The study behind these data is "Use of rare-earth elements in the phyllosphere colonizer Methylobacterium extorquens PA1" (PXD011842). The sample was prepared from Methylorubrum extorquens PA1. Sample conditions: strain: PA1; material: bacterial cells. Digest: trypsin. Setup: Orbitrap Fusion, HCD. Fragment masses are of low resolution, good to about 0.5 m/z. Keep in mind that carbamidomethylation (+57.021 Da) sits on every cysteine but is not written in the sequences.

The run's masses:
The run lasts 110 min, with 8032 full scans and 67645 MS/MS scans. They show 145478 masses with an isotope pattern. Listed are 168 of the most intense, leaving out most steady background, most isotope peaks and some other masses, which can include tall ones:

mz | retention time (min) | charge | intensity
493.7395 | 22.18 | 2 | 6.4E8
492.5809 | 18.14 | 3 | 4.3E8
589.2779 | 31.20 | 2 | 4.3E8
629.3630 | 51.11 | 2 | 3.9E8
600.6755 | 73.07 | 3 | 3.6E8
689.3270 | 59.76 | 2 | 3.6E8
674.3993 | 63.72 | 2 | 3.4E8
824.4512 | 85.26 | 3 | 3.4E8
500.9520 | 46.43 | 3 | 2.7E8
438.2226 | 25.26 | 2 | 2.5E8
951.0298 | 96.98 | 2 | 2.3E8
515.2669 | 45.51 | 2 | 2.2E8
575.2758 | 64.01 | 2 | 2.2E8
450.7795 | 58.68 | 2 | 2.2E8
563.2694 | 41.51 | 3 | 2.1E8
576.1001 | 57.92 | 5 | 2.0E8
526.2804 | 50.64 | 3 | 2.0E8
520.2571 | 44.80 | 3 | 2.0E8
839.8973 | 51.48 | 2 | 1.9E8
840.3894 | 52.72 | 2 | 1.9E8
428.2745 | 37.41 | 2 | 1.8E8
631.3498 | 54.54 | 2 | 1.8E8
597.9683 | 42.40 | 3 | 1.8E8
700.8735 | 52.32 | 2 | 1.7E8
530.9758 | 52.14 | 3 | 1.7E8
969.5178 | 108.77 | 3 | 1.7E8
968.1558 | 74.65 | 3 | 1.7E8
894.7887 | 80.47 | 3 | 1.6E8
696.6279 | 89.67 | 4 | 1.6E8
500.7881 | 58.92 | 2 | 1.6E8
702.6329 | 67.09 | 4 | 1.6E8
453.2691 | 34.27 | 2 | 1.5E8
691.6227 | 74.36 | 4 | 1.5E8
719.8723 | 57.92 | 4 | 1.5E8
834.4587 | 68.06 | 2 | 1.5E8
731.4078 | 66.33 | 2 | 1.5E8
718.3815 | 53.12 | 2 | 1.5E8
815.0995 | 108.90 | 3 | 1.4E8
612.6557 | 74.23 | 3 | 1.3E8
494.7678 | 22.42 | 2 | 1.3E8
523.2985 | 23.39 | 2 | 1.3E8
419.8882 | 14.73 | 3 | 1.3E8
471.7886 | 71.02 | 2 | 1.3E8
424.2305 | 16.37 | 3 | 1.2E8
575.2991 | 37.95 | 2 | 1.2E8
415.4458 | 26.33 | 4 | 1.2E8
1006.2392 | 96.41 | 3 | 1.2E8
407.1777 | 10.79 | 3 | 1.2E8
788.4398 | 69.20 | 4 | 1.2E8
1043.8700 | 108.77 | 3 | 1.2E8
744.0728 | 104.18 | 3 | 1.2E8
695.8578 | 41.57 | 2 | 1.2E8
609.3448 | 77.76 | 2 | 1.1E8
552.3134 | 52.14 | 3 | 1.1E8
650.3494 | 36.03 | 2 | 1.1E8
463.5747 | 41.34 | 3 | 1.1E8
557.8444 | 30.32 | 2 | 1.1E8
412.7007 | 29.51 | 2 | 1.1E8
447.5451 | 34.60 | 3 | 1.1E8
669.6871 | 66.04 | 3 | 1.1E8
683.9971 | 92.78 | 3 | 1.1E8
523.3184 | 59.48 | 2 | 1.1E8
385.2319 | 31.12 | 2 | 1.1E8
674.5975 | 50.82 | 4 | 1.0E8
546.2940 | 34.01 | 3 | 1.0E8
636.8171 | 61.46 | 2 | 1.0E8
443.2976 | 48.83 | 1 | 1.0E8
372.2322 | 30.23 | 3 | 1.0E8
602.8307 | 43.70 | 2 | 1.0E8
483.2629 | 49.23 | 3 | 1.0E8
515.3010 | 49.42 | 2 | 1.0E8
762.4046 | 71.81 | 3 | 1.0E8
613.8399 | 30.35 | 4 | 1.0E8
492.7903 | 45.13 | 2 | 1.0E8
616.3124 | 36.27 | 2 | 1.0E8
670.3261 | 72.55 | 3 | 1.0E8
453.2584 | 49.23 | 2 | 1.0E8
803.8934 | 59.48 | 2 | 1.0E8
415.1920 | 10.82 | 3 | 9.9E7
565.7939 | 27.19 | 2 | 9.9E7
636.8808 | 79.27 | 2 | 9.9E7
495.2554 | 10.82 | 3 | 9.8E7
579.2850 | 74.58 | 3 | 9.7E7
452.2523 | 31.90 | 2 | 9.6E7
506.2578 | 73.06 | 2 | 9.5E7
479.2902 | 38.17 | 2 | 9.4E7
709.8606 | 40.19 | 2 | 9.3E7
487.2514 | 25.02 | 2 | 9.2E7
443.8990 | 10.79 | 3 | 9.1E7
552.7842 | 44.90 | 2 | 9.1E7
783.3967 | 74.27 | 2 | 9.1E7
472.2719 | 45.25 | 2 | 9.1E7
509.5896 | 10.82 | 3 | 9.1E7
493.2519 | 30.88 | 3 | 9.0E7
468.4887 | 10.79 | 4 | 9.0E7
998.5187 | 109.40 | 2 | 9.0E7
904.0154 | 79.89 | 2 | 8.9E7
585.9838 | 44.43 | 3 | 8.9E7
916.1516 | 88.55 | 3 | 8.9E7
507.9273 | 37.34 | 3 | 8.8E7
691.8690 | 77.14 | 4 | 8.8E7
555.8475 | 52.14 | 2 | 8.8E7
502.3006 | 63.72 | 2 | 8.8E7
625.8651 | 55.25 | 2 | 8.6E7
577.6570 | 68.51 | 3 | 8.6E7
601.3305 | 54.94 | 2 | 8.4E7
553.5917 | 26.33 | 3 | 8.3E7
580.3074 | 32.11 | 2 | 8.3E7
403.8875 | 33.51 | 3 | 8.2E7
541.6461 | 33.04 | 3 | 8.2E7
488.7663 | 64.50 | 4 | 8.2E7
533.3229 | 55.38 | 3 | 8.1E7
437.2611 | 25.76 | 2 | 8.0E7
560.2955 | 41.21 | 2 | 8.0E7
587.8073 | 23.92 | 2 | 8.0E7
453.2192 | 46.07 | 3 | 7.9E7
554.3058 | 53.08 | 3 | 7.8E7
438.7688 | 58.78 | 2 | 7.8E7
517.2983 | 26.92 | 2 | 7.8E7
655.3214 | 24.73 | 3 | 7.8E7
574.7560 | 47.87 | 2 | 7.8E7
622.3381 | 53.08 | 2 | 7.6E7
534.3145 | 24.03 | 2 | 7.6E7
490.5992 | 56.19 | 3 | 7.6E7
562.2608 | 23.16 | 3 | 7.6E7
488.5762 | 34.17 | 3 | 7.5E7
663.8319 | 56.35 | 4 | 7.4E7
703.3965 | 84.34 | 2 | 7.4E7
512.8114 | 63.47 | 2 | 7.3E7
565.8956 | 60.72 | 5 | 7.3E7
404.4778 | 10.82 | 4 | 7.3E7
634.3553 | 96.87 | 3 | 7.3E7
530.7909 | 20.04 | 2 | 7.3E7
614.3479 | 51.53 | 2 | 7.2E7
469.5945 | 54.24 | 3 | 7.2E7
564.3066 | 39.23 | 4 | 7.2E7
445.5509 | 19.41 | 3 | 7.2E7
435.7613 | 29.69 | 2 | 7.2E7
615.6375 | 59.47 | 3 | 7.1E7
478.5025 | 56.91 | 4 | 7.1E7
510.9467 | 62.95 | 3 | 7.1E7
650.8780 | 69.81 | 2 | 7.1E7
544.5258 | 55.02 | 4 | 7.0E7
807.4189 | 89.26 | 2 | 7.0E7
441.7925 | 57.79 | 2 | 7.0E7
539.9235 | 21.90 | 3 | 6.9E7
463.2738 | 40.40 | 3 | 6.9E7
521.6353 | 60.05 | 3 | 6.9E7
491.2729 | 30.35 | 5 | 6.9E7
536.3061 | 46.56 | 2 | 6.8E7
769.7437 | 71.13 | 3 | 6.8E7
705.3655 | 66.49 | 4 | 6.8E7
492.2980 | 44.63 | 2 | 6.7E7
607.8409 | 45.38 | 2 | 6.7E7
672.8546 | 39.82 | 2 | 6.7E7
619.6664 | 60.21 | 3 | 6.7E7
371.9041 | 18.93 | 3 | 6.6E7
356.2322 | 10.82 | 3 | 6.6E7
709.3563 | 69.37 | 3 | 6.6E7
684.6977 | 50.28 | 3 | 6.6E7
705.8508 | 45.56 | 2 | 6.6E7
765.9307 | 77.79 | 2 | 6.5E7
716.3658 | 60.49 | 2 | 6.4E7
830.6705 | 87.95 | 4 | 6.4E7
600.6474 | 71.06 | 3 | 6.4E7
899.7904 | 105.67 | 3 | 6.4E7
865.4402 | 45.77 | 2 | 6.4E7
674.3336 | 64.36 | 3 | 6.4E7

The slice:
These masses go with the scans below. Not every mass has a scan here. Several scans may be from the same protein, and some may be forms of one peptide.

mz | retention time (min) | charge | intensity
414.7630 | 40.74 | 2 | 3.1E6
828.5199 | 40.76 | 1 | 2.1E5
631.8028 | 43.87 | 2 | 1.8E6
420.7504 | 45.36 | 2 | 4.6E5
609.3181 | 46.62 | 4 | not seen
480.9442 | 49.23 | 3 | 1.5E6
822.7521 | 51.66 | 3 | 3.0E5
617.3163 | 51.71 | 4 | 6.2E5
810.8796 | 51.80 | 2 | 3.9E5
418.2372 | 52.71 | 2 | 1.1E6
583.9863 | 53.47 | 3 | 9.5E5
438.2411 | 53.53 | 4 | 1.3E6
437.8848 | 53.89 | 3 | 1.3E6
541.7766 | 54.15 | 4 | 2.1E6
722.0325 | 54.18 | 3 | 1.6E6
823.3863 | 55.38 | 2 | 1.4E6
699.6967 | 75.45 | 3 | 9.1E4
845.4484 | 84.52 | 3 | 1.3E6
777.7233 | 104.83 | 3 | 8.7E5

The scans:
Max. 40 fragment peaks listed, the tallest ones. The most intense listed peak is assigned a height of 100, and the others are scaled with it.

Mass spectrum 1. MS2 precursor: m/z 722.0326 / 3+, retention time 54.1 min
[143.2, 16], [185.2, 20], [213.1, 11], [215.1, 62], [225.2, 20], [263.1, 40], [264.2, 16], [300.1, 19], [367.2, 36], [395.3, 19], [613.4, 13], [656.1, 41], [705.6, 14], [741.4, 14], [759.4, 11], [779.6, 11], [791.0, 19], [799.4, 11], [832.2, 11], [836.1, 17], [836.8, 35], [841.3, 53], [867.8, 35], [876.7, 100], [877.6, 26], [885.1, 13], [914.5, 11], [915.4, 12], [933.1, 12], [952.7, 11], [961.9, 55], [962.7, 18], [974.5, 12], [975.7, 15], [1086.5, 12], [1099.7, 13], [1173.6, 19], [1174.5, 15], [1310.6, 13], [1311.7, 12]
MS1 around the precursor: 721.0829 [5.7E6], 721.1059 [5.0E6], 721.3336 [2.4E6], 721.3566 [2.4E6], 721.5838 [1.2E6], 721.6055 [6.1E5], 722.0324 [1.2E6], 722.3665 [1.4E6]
Top hit: ELGIATVAVHSTADADAMHVR, almost certain, 99%
Protein: Biotin carboxylase (accC, A0A1S1P342, Methylorubrum extorquens)
Ion assignments: 215.1 a2, 225.2 b2-H2O, 300.1 b3, 395.3 b4-H2O, 613.4 y5, 656.1 y12++, 705.6 y13++, 799.4 y7, 832.2 y16-H2O++, 841.3 y16++, 876.7 y17++, 914.5 y8, 933.1 y18++, 952.7 y19-H2O++, 961.9 y19++, 1086.5 y10, 1173.6 y11, 1174.5 y11 isotope, 1310.6 y12, 1311.7 y12 isotope

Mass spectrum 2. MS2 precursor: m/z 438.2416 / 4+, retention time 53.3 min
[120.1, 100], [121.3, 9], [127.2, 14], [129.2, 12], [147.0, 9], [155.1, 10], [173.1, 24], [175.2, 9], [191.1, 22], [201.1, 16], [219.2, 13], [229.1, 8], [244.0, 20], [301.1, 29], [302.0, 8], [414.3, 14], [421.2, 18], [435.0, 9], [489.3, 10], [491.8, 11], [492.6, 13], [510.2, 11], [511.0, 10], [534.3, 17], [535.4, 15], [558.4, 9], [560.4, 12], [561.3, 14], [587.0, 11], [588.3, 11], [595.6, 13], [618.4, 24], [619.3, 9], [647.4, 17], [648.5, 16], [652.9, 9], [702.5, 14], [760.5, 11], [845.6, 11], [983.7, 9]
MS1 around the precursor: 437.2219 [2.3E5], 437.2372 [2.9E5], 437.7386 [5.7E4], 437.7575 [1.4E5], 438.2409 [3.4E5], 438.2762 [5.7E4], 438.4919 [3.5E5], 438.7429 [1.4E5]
Top hit: FAEVLAHHNIGFIGPK, almost certain, 99%
Protein: Biotin carboxylase (accC, A0A1S1P342, Methylorubrum extorquens)
Ion assignments: 120.1 Imm-F, 129.2 y1-H2O, 147.0 y1, 191.1 a2, 201.1 b2-H2O, 219.2 b2, 244.0 y2, 301.1 y3, 414.3 y4, 491.8 y9++, 510.2 b9++, 560.4 b5 or y10++, 561.3 y5, 618.4 y6, 619.3 y6 isotope, 845.6 y8

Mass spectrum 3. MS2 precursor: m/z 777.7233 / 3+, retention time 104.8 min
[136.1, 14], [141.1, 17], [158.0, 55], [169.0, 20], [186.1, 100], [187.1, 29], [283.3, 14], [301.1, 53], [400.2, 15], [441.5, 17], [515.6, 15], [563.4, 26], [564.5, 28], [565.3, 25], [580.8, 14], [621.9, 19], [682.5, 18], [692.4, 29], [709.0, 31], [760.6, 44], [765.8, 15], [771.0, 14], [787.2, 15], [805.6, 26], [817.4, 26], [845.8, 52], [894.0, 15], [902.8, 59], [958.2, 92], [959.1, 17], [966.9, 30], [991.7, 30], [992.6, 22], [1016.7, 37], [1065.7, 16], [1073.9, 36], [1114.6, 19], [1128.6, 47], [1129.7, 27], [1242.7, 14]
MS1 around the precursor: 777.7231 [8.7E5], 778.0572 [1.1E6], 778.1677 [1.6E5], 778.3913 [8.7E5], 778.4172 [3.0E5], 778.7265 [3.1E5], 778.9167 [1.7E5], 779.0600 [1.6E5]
Top hit: NADVQNGLYDIHWLEGFLAR, almost certain, 99%
Protein: Biotin carboxylase (accC, A0A1S1P342, Methylorubrum extorquens)
Ion assignments: 136.1 Imm-Y, 158.0 a2, 169.0 b2-NH3, 186.1 b2, 283.3 b3-H2O, 301.1 b3, 400.2 b4, 563.4 y5, 692.4 y6, 760.6 y12++, 805.6 y7, 845.8 y14++, 902.8 y15++, 966.9 y16++, 991.7 y8, 992.6 y8 isotope, 1073.9 y18++, 1128.6 y9, 1129.7 y9 isotope

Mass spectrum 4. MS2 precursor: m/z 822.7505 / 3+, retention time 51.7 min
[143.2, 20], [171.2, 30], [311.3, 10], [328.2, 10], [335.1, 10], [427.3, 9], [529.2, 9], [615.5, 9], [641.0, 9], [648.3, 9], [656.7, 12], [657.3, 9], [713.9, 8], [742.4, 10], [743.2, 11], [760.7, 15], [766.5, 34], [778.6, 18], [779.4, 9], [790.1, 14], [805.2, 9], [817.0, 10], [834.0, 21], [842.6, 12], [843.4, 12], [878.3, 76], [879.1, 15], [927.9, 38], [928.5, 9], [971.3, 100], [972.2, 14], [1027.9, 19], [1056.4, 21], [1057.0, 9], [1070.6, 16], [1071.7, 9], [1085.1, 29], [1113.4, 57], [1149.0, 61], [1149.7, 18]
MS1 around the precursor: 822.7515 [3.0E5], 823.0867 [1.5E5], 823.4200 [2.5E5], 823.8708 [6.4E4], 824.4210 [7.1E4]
Top hit: VAAGGGLSVAQEDIKVEGHAIECR, almost certain, 99%
Protein: Biotin carboxylase (accC, A0A1S1P342, Methylorubrum extorquens)
Ion assignments: 143.2 a2, 171.2 b2, 328.2 a5, 335.1 y2, 648.3 y5, 656.7 y11++, 713.9 y12++, 766.5 y22+++, 778.6 y13++, 790.1 y23+++, 817.0 precursor-H2O+++, 842.6 y14++ or y7, 878.3 y15++, 927.9 y16++, 971.3 y17++ or y8, 1027.9 y18++, 1056.4 y19++, 1070.6 y9, 1071.7 y9 isotope, 1113.4 y21++, 1149.0 y22++

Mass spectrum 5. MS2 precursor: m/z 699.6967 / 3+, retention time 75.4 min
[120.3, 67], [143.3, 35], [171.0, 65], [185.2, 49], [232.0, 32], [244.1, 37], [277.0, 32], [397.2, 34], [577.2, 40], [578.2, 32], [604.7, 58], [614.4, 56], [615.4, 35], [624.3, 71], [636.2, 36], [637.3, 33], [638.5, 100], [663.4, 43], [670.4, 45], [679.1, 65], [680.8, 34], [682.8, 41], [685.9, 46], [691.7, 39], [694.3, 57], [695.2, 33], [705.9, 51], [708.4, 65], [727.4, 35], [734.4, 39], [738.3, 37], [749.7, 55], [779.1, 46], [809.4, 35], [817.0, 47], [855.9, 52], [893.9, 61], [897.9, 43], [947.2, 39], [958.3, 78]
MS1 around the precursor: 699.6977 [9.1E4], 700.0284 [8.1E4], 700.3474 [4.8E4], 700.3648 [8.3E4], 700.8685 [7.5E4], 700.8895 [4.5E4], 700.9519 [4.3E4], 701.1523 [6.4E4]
Top hit: unassigned

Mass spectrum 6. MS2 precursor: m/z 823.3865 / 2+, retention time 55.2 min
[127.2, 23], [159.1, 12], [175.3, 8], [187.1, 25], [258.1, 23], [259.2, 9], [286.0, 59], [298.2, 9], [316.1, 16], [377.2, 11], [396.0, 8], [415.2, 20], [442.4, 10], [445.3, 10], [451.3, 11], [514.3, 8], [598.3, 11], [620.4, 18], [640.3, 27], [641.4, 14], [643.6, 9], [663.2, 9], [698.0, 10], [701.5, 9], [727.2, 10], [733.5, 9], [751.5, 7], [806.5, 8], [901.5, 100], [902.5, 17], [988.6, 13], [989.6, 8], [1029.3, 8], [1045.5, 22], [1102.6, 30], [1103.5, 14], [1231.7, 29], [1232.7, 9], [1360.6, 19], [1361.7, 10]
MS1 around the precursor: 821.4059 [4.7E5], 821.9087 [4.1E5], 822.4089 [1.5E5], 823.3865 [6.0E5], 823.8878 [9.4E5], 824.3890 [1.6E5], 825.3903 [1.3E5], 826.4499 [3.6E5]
Top hit: VWEEGGSPALNEAMR, almost certain, 99%
Protein: Biotin carboxylase (accC, A0A1S1P342, Methylorubrum extorquens)
Ion assignments: 159.1 Imm-W, 175.3 y1, 258.1 a2, 286.0 b2, 377.2 y3, 415.2 b3, 442.4 y8-H2O++, 451.3 y8++, 514.3 y10-H2O++, 620.4 y5, 640.3 b6-H2O, 641.4 b6-H2O isotope, 727.2 b7-H2O, 733.5 y6, 901.5 y8, 902.5 y8 isotope, 988.6 y9, 989.6 y9 isotope, 1045.5 y10, 1102.6 y11, 1103.5 y11 isotope, 1231.7 y12, 1232.7 y12 isotope, 1360.6 y13, 1361.7 y13 isotope

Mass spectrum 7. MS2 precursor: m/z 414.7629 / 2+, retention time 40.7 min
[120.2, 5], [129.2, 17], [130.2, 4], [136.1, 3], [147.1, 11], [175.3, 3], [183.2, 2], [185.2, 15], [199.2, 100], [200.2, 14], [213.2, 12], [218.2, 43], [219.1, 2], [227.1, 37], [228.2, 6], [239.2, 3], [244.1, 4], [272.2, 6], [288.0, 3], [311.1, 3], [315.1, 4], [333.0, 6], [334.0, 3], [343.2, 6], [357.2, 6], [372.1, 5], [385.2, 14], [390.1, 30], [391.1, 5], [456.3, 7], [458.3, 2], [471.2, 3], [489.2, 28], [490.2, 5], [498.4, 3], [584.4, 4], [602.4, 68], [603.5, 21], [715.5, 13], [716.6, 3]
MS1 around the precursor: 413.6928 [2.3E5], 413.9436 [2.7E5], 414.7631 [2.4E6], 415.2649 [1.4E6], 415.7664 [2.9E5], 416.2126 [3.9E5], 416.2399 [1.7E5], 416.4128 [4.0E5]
Top hit: IILVGDAK, almost certain, 99%
Protein: Glutamine--fructose-6-phosphate aminotransferase [isomerizing] (glmS, B7KP50, Methylorubrum extorquens)
Ion assignments: 129.2 y1-H2O, 147.1 y1, 199.2 a2, 218.2 y2, 227.1 b2, 315.1 y3-H2O, 333.0 y3, 372.1 y4-H2O, 390.1 y4, 391.1 y4 isotope, 471.2 y5-H2O, 489.2 y5, 490.2 y5 isotope, 584.4 y6-H2O, 602.4 y6, 603.5 y6 isotope, 715.5 y7, 716.6 y7 isotope

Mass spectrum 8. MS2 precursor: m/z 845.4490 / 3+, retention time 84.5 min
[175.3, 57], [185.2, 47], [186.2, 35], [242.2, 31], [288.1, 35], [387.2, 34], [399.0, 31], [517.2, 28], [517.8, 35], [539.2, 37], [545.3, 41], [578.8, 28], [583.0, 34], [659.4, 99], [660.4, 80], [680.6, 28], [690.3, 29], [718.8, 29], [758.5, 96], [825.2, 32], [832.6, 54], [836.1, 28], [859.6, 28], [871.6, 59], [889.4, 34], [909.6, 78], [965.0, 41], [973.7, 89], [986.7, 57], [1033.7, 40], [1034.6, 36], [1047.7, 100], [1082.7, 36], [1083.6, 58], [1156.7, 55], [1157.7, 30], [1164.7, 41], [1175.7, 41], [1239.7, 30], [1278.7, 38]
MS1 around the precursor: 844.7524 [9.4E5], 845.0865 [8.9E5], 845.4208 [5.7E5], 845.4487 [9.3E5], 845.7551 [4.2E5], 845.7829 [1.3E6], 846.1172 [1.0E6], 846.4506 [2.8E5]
Top hit: IQVEHPVTEMITGIDLVNEQIR, almost certain, 99%
Protein: Biotin carboxylase (accC, A0A1S1P342, Methylorubrum extorquens)
Ion assignments: 175.3 y1, 242.2 b2, 517.2 b9++, 545.3 y4, 578.8 y10++, 583.0 b10++, 659.4 y5, 690.3 b12++, 718.8 b13++, 758.5 y6, 832.6 b15++, 871.6 y7, 889.4 b16++, 965.0 y17++, 986.7 y8, 1156.7 y10, 1157.7 y10 isotope, 1164.7 b10

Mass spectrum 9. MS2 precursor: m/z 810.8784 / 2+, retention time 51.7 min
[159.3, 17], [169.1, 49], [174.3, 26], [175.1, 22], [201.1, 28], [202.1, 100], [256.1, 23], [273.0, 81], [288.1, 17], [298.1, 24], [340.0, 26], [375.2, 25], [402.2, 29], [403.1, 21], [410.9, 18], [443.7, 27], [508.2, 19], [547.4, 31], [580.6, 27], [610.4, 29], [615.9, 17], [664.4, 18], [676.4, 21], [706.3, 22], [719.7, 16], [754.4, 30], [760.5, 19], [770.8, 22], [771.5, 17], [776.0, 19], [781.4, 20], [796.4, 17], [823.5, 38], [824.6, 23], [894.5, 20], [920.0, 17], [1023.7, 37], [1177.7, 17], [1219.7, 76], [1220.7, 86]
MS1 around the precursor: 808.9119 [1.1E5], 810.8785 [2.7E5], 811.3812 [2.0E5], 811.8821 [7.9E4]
Top hit: NSAEPVEAFEGDTVR, almost certain, 99%
Protein: Transcription elongation factor (BK022_12395, A0A1S1P419, Methylorubrum extorquens)
Ion assignments: 174.3 a2, 202.1 b2, 256.1 b3-NH3 or y2-H2O, 273.0 b3, 375.2 y3, 402.2 b4, 547.4 y5, 610.4 y11++, 676.4 y6, 781.4 b8-NH3, 823.5 y7, 824.6 y7 isotope, 894.5 y8, 1023.7 y9, 1219.7 y11

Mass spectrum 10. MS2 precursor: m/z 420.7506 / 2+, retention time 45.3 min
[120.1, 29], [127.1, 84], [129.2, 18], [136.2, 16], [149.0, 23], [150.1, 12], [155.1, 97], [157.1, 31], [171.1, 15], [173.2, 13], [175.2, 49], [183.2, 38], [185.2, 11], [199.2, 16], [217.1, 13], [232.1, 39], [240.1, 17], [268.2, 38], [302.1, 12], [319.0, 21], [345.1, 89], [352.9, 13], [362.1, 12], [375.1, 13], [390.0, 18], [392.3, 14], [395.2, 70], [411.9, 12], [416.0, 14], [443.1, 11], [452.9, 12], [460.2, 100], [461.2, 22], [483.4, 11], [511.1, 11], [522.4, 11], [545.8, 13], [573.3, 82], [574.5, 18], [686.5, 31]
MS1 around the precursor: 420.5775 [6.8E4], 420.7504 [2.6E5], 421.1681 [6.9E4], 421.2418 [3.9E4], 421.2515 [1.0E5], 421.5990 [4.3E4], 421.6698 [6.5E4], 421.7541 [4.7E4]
Top hit: GPLVEAVR, highly likely, 95%
Protein: Patatin-like phospholipase family protein (KEC54_12775, A0AAX3WP69, Methylorubrum extorquens)
Ion assignments: 127.1 a2, 155.1 b2, 157.1 y1-H2O, 175.2 y1, 240.1 a3, 268.2 b3, 392.3 y7++, 411.9 precursor-H2O++, 573.3 y5, 574.5 y5 isotope, 686.5 y6

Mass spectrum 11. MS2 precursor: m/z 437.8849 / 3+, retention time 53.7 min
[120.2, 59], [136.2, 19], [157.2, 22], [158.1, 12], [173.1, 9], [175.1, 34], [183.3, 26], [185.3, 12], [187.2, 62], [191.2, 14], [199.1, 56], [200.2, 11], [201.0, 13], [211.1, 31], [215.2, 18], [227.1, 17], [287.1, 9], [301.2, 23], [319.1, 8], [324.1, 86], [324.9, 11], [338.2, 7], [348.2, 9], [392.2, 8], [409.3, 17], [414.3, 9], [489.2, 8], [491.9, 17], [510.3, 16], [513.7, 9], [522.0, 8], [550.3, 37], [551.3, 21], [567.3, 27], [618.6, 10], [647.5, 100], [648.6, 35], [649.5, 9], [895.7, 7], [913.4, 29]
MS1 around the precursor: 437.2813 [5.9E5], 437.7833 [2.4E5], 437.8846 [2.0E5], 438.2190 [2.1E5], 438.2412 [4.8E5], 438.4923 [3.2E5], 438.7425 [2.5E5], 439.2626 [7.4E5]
Top hit: no peptide assigned

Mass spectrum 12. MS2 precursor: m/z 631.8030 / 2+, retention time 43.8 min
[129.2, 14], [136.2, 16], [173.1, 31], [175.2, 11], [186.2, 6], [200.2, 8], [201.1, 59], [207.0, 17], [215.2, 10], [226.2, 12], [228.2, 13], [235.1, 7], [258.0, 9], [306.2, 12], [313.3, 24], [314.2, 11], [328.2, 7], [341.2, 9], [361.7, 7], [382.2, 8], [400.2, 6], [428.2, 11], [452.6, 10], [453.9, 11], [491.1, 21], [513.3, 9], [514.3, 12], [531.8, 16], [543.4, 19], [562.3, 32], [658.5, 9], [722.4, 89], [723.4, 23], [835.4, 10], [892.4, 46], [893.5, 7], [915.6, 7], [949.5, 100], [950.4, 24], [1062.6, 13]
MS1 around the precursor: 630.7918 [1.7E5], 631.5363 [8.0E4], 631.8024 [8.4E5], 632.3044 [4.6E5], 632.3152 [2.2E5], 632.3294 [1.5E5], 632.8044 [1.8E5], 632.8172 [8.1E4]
Top hit: AEIGGICANAMR, almost certain, 99%
Protein: Biotin carboxylase (accC, A0A1S1P342, Methylorubrum extorquens)
Ion assignments: 173.1 a2, 175.2 y1, 201.1 b2, 306.2 y2, 314.2 b3, 361.7 y6++, 400.2 a5, 428.2 b5, 513.3 a6, 531.8 y10++, 562.3 y5, 722.4 y6, 723.4 y6 isotope, 835.4 y7, 892.4 y8, 893.5 y8 isotope, 949.5 y9, 950.4 y9 isotope, 1062.6 y10

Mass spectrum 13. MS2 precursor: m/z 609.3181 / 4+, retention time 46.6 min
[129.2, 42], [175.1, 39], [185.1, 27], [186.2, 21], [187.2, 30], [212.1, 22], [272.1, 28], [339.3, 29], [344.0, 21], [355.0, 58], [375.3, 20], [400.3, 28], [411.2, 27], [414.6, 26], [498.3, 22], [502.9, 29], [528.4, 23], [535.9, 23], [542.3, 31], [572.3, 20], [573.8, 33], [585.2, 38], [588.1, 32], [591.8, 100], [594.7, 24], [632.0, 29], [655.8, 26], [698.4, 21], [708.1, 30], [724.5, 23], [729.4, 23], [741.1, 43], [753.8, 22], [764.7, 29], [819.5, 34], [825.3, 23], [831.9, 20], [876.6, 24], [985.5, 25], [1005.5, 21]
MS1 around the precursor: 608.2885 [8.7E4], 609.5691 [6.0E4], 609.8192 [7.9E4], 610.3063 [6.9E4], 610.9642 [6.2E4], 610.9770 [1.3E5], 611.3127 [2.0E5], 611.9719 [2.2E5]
Top hit: AAKELGIATVAVHSTADADAMHVR, highly likely, 90%
Protein: Biotin carboxylase (accC, A0A1S1P342, Methylorubrum extorquens)
Ion assignments: 175.1 y1, 400.3 y7++ or b4, 411.2 y3, 542.3 y4, 655.8 y12++, 741.1 y14++, 831.9 y16-H2O++, 876.6 y17++, 985.5 y9

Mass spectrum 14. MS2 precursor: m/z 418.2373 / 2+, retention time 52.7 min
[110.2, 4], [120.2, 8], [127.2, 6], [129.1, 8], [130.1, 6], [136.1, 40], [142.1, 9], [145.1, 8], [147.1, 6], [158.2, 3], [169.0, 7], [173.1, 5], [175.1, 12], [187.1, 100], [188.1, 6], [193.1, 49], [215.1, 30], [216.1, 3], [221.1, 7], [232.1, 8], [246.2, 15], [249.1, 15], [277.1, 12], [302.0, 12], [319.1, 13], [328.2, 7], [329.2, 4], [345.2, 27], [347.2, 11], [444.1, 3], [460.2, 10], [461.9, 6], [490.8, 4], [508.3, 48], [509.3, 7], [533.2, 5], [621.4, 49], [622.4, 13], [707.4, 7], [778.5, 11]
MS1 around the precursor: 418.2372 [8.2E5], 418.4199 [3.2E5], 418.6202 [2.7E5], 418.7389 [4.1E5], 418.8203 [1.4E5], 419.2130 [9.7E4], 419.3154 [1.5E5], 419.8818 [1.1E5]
Top hit: DVLYLGR, almost certain, 99%
Protein: Glutamine--fructose-6-phosphate aminotransferase [isomerizing] (glmS, B7KP50, Methylorubrum extorquens)
Ion assignments: 136.1 Imm-Y, 158.2 y1-NH3, 175.1 y1, 187.1 a2, 215.1 b2, 232.1 y2, 345.2 y3, 508.3 y4, 509.3 y4 isotope, 621.4 y5, 622.4 y5 isotope

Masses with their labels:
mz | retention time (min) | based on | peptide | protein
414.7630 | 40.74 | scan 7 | IILVGDAK | glmS
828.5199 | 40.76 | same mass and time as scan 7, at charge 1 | IILVGDAK | glmS
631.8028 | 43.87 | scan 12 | AEIGGICANAMR | accC
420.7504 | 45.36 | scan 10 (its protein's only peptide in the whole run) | GPLVEAVR | Patatin-like phospholipase family protein (A0AAX3WP69) (rests on one peptide)
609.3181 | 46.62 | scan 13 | AAKELGIATVAVHSTADADAMHVR | accC
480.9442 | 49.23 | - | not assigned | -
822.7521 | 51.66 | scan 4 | VAAGGGLSVAQEDIKVEGHAIECR | accC
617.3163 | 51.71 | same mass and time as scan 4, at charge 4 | VAAGGGLSVAQEDIKVEGHAIECR | accC
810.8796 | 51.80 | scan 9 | NSAEPVEAFEGDTVR | Transcription elongation factor (A0A1S1P419)
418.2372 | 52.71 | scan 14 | DVLYLGR | glmS
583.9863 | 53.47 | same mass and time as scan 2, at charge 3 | FAEVLAHHNIGFIGPK | accC
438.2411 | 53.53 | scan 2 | FAEVLAHHNIGFIGPK | accC
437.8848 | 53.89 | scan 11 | not assigned | -
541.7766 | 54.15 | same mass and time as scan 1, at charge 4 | ELGIATVAVHSTADADAMHVR | accC
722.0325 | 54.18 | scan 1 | ELGIATVAVHSTADADAMHVR | accC
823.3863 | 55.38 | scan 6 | VWEEGGSPALNEAMR | accC
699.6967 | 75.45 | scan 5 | not assigned | -
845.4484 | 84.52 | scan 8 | IQVEHPVTEMITGIDLVNEQIR | accC
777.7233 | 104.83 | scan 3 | NADVQNGLYDIHWLEGFLAR | accC

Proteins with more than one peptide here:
- Scans 1, 2, 3, 4, 6, 8, 12 and 13: 8 peptides of Biotin carboxylase (accC, A0A1S1P342, Methylorubrum extorquens). These scans cover residues 20-43, 91-106, 238-264, 292-337 and 426-445 of its 455 residues.
- Scans 7 and 14: 2 peptides of Glutamine--fructose-6-phosphate aminotransferase [isomerizing] (glmS, B7KP50, Methylorubrum extorquens). These scans cover residues 465-471 and 542-549 of its 608 residues.